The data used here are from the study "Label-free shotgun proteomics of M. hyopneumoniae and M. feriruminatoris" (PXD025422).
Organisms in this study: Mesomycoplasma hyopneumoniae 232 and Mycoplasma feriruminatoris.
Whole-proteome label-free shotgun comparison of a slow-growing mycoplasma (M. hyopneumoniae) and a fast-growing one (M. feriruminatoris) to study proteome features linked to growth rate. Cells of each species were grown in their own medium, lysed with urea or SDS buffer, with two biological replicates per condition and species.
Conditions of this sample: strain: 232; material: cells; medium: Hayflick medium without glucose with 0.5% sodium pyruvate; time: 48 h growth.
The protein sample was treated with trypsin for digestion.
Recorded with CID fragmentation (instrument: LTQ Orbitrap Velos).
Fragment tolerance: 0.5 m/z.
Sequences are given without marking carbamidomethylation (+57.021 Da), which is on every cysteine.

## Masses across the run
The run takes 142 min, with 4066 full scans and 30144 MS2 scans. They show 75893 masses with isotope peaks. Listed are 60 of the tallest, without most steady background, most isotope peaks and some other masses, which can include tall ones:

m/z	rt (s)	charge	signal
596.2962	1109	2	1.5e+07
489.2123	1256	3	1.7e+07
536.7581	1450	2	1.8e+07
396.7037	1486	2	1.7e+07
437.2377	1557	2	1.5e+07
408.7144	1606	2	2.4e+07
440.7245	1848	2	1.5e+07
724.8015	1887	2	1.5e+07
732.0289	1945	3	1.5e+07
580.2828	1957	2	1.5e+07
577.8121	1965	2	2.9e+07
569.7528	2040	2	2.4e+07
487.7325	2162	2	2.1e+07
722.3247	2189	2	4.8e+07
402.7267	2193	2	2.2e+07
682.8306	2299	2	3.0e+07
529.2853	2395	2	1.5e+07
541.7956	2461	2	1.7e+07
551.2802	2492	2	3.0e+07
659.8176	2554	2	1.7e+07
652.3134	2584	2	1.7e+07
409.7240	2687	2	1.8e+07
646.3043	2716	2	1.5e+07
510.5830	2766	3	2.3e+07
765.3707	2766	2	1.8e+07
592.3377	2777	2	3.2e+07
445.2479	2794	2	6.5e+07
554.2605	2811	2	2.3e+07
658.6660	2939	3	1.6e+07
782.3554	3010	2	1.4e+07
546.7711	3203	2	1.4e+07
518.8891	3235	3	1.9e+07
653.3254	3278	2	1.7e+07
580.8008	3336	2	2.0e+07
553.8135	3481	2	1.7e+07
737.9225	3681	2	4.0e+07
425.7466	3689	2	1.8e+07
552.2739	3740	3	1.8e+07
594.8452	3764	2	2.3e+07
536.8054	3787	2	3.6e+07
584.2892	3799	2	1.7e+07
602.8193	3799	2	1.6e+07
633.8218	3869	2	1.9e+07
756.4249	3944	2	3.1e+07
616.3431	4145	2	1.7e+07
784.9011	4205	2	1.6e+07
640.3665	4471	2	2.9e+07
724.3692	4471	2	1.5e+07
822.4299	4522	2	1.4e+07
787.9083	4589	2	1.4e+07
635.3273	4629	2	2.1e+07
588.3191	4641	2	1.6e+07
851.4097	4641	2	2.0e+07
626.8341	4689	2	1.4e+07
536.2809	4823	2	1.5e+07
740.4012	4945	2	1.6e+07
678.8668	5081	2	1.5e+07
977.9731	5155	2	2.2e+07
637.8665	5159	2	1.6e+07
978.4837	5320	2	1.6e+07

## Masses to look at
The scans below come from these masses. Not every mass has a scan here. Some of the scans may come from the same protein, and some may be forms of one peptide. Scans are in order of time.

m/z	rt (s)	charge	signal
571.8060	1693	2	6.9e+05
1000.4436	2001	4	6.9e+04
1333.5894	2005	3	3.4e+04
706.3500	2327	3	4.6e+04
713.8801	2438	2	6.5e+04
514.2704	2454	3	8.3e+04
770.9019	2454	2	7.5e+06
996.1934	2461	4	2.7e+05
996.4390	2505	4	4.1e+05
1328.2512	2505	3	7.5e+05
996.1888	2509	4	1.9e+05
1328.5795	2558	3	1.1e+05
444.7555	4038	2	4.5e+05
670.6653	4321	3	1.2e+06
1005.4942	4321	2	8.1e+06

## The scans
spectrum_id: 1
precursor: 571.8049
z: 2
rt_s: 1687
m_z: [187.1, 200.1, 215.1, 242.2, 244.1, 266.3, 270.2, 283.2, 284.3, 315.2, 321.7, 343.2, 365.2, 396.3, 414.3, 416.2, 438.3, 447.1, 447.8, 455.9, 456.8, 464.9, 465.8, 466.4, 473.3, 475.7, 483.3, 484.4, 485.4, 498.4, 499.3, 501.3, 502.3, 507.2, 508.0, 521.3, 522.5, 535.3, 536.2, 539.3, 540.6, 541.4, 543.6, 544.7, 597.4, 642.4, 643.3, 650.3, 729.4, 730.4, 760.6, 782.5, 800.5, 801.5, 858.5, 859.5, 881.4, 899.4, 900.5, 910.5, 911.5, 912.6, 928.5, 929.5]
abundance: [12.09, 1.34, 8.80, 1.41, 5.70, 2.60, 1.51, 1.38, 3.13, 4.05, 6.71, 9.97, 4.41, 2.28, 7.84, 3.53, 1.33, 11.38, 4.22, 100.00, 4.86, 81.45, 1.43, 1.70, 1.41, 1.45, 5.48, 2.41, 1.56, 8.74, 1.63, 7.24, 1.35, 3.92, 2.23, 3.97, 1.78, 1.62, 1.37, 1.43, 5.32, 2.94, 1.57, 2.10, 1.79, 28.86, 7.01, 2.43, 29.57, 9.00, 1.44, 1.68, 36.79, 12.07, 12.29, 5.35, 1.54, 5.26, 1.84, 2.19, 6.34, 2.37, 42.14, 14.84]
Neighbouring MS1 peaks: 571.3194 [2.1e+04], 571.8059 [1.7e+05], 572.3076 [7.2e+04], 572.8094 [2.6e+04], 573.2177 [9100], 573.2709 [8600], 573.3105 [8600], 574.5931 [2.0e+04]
Peptide call: TIQASPETAPK, 99%
Annotated peaks: 244.1 -> y2, 416.2 -> y4, 642.4 -> y6, 321.7 -> y6++, 729.4 -> y7, 365.2 -> y7++, 800.5 -> y8, 928.5 -> y9, 464.9 -> y9++, 521.3 -> y10++, 215.1 -> b2, 343.2 -> b3, 414.3 -> b4, 501.3 -> b5, 899.4 -> b9, 910.5 -> y9-H2O, 911.5 -> y9-NH3, 455.9 -> y9-H2O++, 396.3 -> b4-H2O, 483.3 -> b5-H2O, 187.1 -> a2, 484.4 -> b5-H2O M+1, 502.3 -> b5 M+1, 643.3 -> y6 M+1, 730.4 -> y7 M+1, 801.5 -> y8 M+1, 900.5 -> b9 M+1, 912.6 -> y9-NH3 M+1, 929.5 -> y9 M+1

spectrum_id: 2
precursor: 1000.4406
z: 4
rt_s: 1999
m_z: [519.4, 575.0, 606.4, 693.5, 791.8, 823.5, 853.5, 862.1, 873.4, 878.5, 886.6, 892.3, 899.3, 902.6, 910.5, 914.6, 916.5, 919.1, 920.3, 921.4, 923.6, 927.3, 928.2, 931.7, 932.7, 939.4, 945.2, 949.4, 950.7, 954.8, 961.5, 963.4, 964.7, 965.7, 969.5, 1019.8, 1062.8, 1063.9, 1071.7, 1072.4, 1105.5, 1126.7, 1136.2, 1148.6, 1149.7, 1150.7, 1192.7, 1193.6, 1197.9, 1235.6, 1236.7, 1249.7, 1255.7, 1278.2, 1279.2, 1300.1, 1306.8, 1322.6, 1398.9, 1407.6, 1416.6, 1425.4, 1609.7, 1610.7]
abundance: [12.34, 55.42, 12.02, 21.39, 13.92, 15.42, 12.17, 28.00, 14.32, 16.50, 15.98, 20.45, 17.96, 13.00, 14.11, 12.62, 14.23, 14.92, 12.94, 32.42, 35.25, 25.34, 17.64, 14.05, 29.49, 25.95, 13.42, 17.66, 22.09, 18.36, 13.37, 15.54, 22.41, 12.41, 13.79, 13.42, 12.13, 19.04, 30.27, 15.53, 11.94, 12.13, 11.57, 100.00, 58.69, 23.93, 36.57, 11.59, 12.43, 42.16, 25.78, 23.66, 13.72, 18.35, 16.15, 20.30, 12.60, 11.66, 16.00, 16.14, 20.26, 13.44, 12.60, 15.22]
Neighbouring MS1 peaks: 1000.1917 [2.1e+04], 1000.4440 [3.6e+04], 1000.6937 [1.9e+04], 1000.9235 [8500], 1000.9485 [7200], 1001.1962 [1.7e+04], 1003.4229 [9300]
Peptide call: TTTTNSNTQSSSTSTNNQSSN(deam)GSQQM(ox)ASPQTESSLSTAK isolated at M+1, 80% / TTTTNSNTQSSSTSTNNQSSNGSQQ(deam)M(ox)ASPQTESSLSTAK isolated at M+1, 5%
Annotated peaks (first sequence): 519.4 -> y5, 693.5 -> y7, 923.6 -> y9, 1148.6 -> y11, 575.0 -> y11++, 1235.6 -> y12, 1306.8 -> y13, 1071.7 -> y21++, 949.4 -> b9, 1105.5 -> b11-H2O, 921.4 -> a9, 606.4 -> y6 or b6, 1136.2 -> y22++ or b23-H2O++, 1192.7 -> b12-H2O or y23++, 1149.7 -> y11 M+1, 1236.7 -> y12 M+1

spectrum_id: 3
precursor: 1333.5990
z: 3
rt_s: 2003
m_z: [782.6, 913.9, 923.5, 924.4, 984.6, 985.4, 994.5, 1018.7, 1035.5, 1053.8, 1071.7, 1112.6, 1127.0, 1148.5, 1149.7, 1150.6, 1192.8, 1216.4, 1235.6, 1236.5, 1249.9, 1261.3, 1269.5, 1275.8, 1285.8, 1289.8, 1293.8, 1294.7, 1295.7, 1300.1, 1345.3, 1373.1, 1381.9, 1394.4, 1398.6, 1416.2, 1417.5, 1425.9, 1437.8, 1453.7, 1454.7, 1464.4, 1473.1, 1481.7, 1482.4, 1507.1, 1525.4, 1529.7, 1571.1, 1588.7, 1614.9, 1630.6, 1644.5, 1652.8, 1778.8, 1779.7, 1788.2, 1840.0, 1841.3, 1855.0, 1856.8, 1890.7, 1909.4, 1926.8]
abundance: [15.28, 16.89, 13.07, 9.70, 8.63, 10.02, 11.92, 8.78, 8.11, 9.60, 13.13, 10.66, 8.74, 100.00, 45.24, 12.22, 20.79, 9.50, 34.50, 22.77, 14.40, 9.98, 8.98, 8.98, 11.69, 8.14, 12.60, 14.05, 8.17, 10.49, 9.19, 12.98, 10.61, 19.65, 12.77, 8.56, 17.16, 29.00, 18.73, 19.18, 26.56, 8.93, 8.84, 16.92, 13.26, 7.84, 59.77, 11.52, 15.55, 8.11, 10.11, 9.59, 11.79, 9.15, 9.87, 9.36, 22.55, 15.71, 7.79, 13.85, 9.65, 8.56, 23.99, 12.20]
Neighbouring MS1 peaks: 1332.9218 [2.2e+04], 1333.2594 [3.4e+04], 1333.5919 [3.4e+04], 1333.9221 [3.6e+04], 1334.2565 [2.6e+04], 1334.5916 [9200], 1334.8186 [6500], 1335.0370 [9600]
Peptide call: TTTTNSNTQSSSTSTNNQSSNGSQQM(ox)ASPQTESSLSTAK isolated at M+2, 20% / TTTTNSNTQSSSTSTN(deam)NQSSNGSQQM(ox)ASPQTESSLSTAK isolated at M+1, 20% / TTTTNSNTQSSSTSTNN(deam)QSSNGSQQM(ox)ASPQTESSLSTAK isolated at M+1, 15% / TTTTNSNTQSSSTSTNNQSSN(deam)GSQQM(ox)ASPQTESSLSTAK isolated at M+1, 10%
Annotated peaks (first sequence): 923.5 -> y9, 1148.5 -> y11, 1235.6 -> y12, 1453.7 -> y14, 984.6 -> y19++, 1071.7 -> y21++, 1192.8 -> y23++, 1249.9 -> y24++, 1300.1 -> y25++, 1394.4 -> y27++, 1437.8 -> y28++, 1398.6 -> b14, 1381.9 -> b27++, 1652.8 -> b32++, 1840.0 -> b36++, 1890.7 -> b37++, 1778.8 -> y17-H2O, 1416.2 -> b28-H2O++, 924.4 -> y9 M+1, 1149.7 -> y11 M+1, 1236.5 -> y12 M+1, 1779.7 -> y17-H2O M+1

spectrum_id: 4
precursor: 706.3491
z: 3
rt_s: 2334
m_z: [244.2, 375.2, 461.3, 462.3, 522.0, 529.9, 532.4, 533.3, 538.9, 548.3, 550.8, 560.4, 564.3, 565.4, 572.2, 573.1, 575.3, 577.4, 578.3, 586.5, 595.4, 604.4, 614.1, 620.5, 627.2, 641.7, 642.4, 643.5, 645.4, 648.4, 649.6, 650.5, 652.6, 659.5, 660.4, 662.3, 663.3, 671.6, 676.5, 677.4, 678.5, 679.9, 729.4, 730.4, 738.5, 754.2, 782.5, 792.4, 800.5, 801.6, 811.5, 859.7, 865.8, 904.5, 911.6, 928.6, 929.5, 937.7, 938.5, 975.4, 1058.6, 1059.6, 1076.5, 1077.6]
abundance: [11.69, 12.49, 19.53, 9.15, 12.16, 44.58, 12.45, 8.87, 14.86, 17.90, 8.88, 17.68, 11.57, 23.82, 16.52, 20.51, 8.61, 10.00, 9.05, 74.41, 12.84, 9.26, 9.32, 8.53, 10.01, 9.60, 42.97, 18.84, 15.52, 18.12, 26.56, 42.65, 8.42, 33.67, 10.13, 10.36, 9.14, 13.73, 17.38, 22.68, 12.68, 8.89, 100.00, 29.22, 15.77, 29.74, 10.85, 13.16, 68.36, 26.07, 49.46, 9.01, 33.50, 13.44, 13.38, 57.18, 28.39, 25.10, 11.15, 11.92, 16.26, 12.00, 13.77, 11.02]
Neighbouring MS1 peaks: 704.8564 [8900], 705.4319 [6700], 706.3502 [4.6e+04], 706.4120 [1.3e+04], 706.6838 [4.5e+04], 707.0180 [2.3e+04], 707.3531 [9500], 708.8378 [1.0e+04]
Peptide call: SSDSAKNN(deam)VATIQASPETAPK, 35% / SSDSAKN(deam)NVATIQASPETAPK, 35%
Annotated peaks (first sequence): 244.2 -> y2, 642.4 -> y6, 729.4 -> y7, 800.5 -> y8, 928.6 -> y9, 572.2 -> y11++, 904.5 -> b9, 975.4 -> b10, 1076.5 -> b11, 538.9 -> b11++, 595.4 -> b12++, 659.5 -> b13++, 738.5 -> b15++, 937.7 -> b19++, 782.5 -> y8-H2O, 529.9 -> b11-H2O++, 586.5 -> b12-H2O++, 650.5 -> b13-H2O++, 643.5 -> y6 M+1, 730.4 -> y7 M+1, 801.6 -> y8 M+1, 929.5 -> y9 M+1, 1077.6 -> b11 M+1

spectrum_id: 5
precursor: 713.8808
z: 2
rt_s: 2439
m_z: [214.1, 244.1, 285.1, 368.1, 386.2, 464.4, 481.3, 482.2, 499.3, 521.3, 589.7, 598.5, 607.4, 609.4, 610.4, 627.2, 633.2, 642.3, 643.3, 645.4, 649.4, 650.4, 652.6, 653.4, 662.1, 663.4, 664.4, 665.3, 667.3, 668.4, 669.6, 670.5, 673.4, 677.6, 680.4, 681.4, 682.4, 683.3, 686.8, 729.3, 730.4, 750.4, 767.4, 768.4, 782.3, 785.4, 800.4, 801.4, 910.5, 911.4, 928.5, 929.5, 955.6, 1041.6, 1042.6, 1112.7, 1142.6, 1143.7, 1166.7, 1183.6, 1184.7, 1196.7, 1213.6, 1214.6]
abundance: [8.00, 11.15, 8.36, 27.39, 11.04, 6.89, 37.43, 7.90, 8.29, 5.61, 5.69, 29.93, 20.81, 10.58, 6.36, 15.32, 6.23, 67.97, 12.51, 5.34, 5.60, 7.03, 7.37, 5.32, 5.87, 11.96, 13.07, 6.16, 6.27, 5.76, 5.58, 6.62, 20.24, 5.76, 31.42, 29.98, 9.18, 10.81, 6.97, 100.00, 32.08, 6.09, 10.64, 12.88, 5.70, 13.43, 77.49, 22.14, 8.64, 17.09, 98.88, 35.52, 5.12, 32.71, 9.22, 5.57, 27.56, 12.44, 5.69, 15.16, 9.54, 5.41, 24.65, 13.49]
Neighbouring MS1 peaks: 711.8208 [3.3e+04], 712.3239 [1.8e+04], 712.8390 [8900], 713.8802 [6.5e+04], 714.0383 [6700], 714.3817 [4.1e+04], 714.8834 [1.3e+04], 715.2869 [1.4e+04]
Relative to scan 1, the neutral mass is about 284.15 Da heavier. Shared peaks include scan 1's y2, y6, y7, y8, y9 and y10++. Moved by the same mass, divided by the ion's charge: scan 1's b2 to 499.3 (b5 here), b3 to 627.2 (b6 here), b5 to 785.4 (b8 here), b9 to 1183.6 (b12 here), y9++ to 607.4 (y12++ here).
Peptide call: NVATIQASPETAPK, 99%
Annotated peaks: 244.1 -> y2, 642.3 -> y6, 729.3 -> y7, 800.4 -> y8, 928.5 -> y9, 1041.6 -> y10, 521.3 -> y10++, 1142.6 -> y11, 1213.6 -> y12, 607.4 -> y12++, 214.1 -> b2, 285.1 -> b3, 386.2 -> b4, 499.3 -> b5, 627.2 -> b6, 785.4 -> b8, 1112.7 -> b11, 1183.6 -> b12, 782.3 -> y8-H2O, 910.5 -> y9-H2O, 911.4 -> y9-NH3, 1196.7 -> y12-NH3, 598.5 -> y12-H2O++, 368.1 -> b4-H2O, 481.3 -> b5-H2O, 609.4 -> b6-H2O, 680.4 -> b7-H2O, 767.4 -> b8-H2O, 768.4 -> b8-NH3, 670.5 -> a7, 643.3 -> y6 M+1, 730.4 -> y7 M+1, 801.4 -> y8 M+1, 929.5 -> y9 M+1, 1042.6 -> y10 M+1, 1143.7 -> y11 M+1, 1184.7 -> b12 M+1, 1214.6 -> y12 M+1

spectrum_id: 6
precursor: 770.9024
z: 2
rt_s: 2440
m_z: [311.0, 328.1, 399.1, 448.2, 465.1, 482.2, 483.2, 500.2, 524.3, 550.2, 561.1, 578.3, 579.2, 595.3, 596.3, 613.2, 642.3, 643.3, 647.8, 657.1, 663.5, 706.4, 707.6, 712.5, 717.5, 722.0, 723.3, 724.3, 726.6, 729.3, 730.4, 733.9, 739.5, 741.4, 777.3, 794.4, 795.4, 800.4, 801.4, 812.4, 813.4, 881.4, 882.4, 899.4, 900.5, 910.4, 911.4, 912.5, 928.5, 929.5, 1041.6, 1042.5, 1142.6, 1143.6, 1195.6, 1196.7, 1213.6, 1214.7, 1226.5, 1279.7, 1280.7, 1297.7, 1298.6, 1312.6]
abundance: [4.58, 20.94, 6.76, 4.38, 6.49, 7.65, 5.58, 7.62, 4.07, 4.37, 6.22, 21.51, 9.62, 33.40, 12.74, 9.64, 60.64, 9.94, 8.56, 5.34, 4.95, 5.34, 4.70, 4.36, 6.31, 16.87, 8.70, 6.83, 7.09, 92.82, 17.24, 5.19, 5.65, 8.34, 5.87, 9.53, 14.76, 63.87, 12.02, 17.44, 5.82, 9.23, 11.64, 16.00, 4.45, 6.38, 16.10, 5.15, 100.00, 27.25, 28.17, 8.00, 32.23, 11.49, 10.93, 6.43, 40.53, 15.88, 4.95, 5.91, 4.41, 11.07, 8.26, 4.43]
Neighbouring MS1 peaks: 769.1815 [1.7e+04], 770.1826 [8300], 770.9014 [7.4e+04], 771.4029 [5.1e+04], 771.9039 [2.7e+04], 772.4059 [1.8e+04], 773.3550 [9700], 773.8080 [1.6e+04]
Compared with scan 5, this peptide measures about 114.04 Da heavier. The peaks in common include scan 5's y6, y7, y8, y9, y10, y11 and y12. Shifted by that mass: that scan's b2 to 328.1 (b3 here), b3 to 399.1 (b4 here), b4 to 500.2 (b5 here), b5 to 613.2 (b6 here), b6 to 741.4 (b7 here).
Peptide call: NNVATIQASPETAPK, 99%
Annotated peaks: 642.3 -> y6, 729.3 -> y7, 800.4 -> y8, 928.5 -> y9, 1041.6 -> y10, 1142.6 -> y11, 1213.6 -> y12, 1312.6 -> y13, 657.1 -> y13++, 328.1 -> b3, 399.1 -> b4, 500.2 -> b5, 613.2 -> b6, 741.4 -> b7, 812.4 -> b8, 899.4 -> b9, 1226.5 -> b12, 1297.7 -> b13, 910.4 -> y9-H2O, 911.4 -> y9-NH3, 1195.6 -> y12-H2O, 647.8 -> y13-H2O++, 311.0 -> b3-NH3, 482.2 -> b5-H2O, 595.3 -> b6-H2O, 723.3 -> b7-H2O, 794.4 -> b8-H2O, 795.4 -> b8-NH3, 881.4 -> b9-H2O, 882.4 -> b9-NH3, 1279.7 -> b13-H2O, 643.3 -> y6 M+1, 730.4 -> y7 M+1, 801.4 -> y8 M+1, 813.4 -> b8 M+1, 900.5 -> b9 M+1, 912.5 -> y9-NH3 M+1, 929.5 -> y9 M+1, 1042.5 -> y10 M+1, 1143.6 -> y11 M+1, 1214.7 -> y12 M+1, 1298.6 -> b13 M+1

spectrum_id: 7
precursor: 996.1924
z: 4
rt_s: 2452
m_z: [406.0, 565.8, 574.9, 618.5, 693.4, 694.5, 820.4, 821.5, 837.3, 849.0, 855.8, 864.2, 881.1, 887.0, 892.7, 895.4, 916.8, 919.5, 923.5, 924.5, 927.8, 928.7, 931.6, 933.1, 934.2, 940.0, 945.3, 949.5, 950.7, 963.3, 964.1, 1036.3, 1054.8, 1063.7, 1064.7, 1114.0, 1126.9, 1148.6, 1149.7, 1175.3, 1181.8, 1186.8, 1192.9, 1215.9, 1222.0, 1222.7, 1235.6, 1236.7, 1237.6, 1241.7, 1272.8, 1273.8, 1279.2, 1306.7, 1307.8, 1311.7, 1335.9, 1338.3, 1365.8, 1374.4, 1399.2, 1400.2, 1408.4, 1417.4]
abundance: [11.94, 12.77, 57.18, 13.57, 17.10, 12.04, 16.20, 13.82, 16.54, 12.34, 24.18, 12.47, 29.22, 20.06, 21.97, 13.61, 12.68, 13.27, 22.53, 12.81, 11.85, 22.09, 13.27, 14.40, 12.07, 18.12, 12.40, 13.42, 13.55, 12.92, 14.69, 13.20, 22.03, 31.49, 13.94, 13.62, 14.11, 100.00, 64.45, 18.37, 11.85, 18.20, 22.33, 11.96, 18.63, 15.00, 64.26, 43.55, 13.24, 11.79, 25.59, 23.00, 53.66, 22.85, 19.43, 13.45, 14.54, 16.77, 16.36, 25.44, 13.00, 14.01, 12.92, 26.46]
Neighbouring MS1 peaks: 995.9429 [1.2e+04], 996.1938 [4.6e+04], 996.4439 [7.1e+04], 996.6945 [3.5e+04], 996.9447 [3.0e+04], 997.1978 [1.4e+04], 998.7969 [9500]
Peptide call: TTTTNSNTQSSSTSTNNQSSN(deam)GSQQMASPQTESSLSTAK, 35% / TTTTNSNTQSSSTSTNNQSSNGSQQMASPQTESSLSTAK isolated at M+1, 30% / TTTTNSNTQSSSTSTN(deam)NQSSNGSQQMASPQTESSLSTAK, 5%
Annotated peaks (first sequence): 693.4 -> y7, 923.5 -> y9, 1148.6 -> y11, 574.9 -> y11++, 1235.6 -> y12, 618.5 -> y12++, 1306.7 -> y13, 949.5 -> b9, 1036.3 -> b10, 1311.7 -> b13, 1374.4 -> b27++, 1063.7 -> y21++ or b21-H2O++, 924.5 -> y9 M+1, 1149.7 -> y11 M+1, 1236.7 -> y12 M+1, 1307.8 -> y13 M+1

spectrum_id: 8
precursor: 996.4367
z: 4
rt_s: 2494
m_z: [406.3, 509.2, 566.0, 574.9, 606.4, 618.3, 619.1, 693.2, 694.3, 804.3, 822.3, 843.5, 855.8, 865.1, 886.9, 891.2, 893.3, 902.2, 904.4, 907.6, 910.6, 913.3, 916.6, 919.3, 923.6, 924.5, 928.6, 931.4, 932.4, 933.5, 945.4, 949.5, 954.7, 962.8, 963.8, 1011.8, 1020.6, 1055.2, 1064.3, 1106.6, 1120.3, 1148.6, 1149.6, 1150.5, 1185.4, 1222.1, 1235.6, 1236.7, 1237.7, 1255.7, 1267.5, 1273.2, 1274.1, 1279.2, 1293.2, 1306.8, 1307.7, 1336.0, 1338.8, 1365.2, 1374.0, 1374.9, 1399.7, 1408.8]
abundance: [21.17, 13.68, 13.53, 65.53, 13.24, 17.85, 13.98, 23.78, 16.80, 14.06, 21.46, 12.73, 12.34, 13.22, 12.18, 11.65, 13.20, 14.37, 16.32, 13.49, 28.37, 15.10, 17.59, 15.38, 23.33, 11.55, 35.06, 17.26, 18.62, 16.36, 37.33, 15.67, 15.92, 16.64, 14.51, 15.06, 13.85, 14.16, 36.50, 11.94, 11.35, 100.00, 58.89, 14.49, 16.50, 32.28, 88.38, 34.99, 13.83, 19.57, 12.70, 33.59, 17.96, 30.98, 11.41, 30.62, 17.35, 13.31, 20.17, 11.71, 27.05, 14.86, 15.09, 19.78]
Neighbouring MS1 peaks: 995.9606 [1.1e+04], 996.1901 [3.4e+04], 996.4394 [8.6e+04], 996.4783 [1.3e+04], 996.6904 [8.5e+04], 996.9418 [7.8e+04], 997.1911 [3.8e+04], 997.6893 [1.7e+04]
Peptide call: TTTTNSNTQSSSTSTN(deam)NQSSN(deam)GSQQMASPQTESSLSTAK, 25% / TTTTNSNTQSSSTSTNN(deam)QSSN(deam)GSQQMASPQTESSLSTAK, 20% / TTTTNSNTQSSSTSTNNQSSN(deam)GSQ(deam)QMASPQTESSLSTAK, 5% / TTTTNSN(deam)TQSSSTSTNNQSSN(deam)GSQQMASPQTESSLSTAK, 5%
Annotated peaks (first sequence): 406.3 -> y4, 693.2 -> y7, 822.3 -> y8, 923.6 -> y9, 1148.6 -> y11, 574.9 -> y11++, 1235.6 -> y12, 1306.8 -> y13, 891.2 -> y17++, 1020.6 -> y20++, 1064.3 -> y21++, 1185.4 -> y23++, 1293.2 -> y25++, 949.5 -> b9, 931.4 -> b9-H2O, 932.4 -> b9-NH3, 606.4 -> y6 or b6, 804.3 -> b8-NH3 or y8-H2O, 924.5 -> y9 M+1, 1149.6 -> y11 M+1, 1236.7 -> y12 M+1, 1307.7 -> y13 M+1

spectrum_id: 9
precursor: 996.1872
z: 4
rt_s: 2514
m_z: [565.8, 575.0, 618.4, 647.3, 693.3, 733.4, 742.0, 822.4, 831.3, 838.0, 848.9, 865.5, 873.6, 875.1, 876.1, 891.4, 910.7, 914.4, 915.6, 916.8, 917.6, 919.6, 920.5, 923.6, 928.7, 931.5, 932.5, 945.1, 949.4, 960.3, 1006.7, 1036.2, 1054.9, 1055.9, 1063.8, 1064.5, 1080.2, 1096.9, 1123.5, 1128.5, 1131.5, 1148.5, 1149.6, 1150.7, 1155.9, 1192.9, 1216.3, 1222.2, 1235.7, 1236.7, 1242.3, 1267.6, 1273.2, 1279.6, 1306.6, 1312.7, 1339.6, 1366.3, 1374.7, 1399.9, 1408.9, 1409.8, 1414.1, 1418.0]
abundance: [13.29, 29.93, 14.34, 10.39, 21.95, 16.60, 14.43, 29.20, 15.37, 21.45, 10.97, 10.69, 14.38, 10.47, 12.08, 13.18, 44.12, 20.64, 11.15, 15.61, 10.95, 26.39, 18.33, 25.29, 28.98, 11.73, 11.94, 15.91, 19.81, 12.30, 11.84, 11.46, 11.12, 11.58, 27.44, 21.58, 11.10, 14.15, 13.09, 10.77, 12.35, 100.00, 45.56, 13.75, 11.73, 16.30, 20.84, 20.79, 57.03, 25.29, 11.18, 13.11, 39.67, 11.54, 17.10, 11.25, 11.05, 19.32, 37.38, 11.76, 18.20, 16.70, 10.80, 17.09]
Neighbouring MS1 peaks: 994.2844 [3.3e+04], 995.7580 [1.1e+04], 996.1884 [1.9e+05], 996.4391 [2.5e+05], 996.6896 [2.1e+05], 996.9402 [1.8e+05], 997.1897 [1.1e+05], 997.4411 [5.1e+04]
Peptide call: TTTTNSNTQSSSTSTNNQSSN(deam)GSQQMASPQTESSLSTAK, 50% / TTTTNSNTQSSSTSTN(deam)NQSSNGSQQMASPQTESSLSTAK, 15% / TTTTNSNTQSSSTSTNN(deam)QSSNGSQQMASPQTESSLSTAK, 10%
Annotated peaks (first sequence): 693.3 -> y7, 822.4 -> y8, 1148.5 -> y11, 1235.7 -> y12, 1306.6 -> y13, 1128.5 -> y22++, 1242.3 -> y24++, 949.4 -> b9, 1123.5 -> b11, 1273.2 -> b25++, 1131.5 -> y11-NH3, 1149.6 -> y11 M+1, 1236.7 -> y12 M+1

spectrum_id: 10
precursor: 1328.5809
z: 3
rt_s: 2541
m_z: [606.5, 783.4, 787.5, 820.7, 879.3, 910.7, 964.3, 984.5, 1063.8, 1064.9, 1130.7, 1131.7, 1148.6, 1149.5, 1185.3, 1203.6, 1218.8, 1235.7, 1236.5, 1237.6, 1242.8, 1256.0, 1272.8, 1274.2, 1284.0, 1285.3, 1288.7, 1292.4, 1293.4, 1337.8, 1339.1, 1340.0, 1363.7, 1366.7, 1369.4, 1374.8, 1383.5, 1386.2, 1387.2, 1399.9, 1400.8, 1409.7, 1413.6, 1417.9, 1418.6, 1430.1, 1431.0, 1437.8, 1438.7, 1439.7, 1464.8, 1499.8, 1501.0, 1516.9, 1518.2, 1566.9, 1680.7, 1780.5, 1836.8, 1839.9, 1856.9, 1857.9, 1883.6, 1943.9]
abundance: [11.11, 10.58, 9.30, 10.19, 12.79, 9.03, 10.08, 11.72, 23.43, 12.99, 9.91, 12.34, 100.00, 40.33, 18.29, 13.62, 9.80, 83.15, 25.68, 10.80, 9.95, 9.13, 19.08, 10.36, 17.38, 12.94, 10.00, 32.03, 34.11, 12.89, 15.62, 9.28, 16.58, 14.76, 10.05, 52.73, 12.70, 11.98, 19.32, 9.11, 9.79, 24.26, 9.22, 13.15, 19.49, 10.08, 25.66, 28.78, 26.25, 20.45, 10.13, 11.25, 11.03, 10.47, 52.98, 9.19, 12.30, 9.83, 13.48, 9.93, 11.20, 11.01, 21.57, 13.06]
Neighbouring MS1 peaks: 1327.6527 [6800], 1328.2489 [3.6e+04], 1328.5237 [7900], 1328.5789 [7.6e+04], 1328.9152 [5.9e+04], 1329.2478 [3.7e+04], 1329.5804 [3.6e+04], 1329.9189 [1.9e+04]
Peptide call: TTTTNSNTQSSSTSTNNQSSN(deam)GSQQMASPQTESSLSTAK isolated at M+2, 30% / TTTTNSNTQSSSTSTNN(deam)QSSNGSQQMASPQTESSLSTAK isolated at M+2, 25% / TTTTNSNTQSSSTSTN(deam)NQSSNGSQQMASPQTESSLSTAK isolated at M+2, 10% / TTTTN(deam)SNTQSSSTSTNNQSSNGSQQMASPQTESSLSTAK isolated at M+2, 5%
Annotated peaks (first sequence): 1148.6 -> y11, 1235.7 -> y12, 1437.8 -> y14, 783.4 -> y15++, 1185.3 -> y23++, 1292.4 -> y25++, 1430.1 -> y28++, 1839.9 -> y36++, 1499.8 -> b15, 1417.9 -> b28++, 1130.7 -> y11-H2O, 1131.7 -> y11-NH3, 1288.7 -> y13-H2O, 1464.8 -> y29-H2O++, 606.5 -> y6 or b6, 1149.5 -> y11 M+1, 1236.5 -> y12 M+1, 1438.7 -> y14 M+1, 1501.0 -> b15 M+1

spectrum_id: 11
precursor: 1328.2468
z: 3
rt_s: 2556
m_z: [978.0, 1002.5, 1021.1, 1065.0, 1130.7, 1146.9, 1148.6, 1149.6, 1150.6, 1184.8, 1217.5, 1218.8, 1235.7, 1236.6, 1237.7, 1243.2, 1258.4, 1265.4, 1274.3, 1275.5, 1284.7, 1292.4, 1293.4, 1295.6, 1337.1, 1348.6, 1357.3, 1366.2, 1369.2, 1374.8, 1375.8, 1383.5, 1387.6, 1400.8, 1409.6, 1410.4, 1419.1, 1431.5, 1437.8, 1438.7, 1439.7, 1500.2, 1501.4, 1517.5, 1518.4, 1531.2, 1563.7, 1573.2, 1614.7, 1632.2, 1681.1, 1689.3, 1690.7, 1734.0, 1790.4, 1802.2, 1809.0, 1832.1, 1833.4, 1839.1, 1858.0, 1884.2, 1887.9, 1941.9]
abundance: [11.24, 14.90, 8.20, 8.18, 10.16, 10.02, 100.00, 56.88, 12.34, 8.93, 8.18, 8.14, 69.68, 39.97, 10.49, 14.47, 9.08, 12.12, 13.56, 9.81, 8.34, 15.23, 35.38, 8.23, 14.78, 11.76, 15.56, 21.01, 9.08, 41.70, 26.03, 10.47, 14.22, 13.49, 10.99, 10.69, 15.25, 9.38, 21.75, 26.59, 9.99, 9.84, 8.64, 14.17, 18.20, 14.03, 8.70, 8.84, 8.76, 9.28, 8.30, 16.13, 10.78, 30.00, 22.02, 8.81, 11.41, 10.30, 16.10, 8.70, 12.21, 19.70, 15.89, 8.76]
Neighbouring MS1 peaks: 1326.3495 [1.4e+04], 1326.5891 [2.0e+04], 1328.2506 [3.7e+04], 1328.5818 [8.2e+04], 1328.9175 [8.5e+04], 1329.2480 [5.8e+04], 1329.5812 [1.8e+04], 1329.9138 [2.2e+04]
Peptide call: TTTTNSNTQSSSTSTN(deam)NQSSN(deam)GSQQMASPQTESSLSTAK, 15% / TTTTN(deam)SNTQSSSTSTNNQSSN(deam)GSQQMASPQTESSLSTAK, 10% / TTTTNSNTQSSSTSTNN(deam)QSSN(deam)GSQQMASPQTESSLSTAK, 5% / TTTTNSN(deam)TQSSSTSTNNQSSN(deam)GSQQMASPQTESSLSTAK, 5%
Annotated peaks (first sequence): 1148.6 -> y11, 1235.7 -> y12, 1437.8 -> y14, 1293.4 -> y25++, 1632.2 -> y32++, 1614.7 -> b16, 1374.8 -> b27++, 1130.7 -> y11-H2O, 1689.3 -> y33++ or b33++, 1149.6 -> y11 M+1, 1236.6 -> y12 M+1

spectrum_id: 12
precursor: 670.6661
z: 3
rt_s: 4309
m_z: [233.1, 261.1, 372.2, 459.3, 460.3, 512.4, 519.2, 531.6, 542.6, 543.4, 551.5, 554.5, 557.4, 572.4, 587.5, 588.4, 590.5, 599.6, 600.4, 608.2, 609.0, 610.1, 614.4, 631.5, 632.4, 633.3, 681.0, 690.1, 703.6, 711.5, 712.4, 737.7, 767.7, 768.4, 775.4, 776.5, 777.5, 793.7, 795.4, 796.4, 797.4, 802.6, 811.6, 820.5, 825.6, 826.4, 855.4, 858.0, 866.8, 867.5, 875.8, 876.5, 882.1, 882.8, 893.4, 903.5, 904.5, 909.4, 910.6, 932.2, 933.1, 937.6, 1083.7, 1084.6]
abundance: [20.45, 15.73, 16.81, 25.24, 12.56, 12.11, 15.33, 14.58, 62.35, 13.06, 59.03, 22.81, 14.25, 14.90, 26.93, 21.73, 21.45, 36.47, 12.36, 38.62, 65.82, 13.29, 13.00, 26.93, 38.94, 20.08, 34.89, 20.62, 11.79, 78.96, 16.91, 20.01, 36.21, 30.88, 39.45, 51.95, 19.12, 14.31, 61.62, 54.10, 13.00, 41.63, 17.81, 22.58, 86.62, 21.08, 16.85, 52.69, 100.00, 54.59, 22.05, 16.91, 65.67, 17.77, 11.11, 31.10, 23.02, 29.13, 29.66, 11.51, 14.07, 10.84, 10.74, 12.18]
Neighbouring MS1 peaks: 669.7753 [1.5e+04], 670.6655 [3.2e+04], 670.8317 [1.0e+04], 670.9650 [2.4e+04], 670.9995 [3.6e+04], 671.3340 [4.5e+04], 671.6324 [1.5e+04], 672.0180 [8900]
Peptide call: FLEELYNPTQTSQSPQK, 99%
Annotated peaks: 372.2 -> y3, 459.3 -> y4, 775.4 -> y7, 903.5 -> y8, 551.5 -> y10++, 608.2 -> y11++, 690.1 -> y12++, 932.2 -> y16++, 261.1 -> b2, 519.2 -> b4, 632.4 -> b5, 795.4 -> b6, 909.4 -> b7, 554.5 -> b9++, 776.5 -> b13++, 614.4 -> b5-H2O, 703.6 -> b12-H2O++, 233.1 -> a2, 633.3 -> b5 M+1, 904.5 -> y8 M+1

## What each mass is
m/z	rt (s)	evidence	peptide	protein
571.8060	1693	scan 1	TIQASPETAPK	p110
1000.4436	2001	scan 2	TTTTNSNTQSSSTSTNNQSSN(deam)GSQQM(ox)ASPQTESSLSTAK isolated at M+1 (uncertain)	p110
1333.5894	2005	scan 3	TTTTNSNTQSSSTSTNNQSSNGSQQM(ox)ASPQTESSLSTAK isolated at M+2 (only a guess)	p110, if the peptide is right
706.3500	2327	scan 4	SSDSAKNN(deam)VATIQASPETAPK (only a guess)	p110, if the peptide is right
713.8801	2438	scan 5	NVATIQASPETAPK	p110
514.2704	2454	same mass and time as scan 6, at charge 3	NNVATIQASPETAPK	p110
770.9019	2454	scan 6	NNVATIQASPETAPK	p110
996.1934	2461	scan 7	TTTTNSNTQSSSTSTNNQSSN(deam)GSQQMASPQTESSLSTAK (only a guess)	p110, if the peptide is right
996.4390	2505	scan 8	TTTTNSNTQSSSTSTN(deam)NQSSN(deam)GSQQMASPQTESSLSTAK (only a guess)	p110, if the peptide is right
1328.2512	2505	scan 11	TTTTNSNTQSSSTSTN(deam)NQSSN(deam)GSQQMASPQTESSLSTAK (only a guess)	p110, if the peptide is right
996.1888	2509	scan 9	TTTTNSNTQSSSTSTNNQSSN(deam)GSQQMASPQTESSLSTAK (uncertain)	p110, if the peptide is right
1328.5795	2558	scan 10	TTTTNSNTQSSSTSTNNQSSN(deam)GSQQMASPQTESSLSTAK isolated at M+2 (only a guess)	p110, if the peptide is right
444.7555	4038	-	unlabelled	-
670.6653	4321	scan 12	FLEELYNPTQTSQSPQK	p110
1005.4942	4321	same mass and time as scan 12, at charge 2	FLEELYNPTQTSQSPQK	p110

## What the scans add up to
- Scans 1, 2, 5, 6 and 12: 5 peptides of P110 membrane protein (p110, Q600G1, Mesomycoplasma hyopneumoniae). These scans cover residues 481-497 and 506-559 of its 1410 residues. Scans 3, 4, 7, 8, 9, 10 and 11 may belong here too.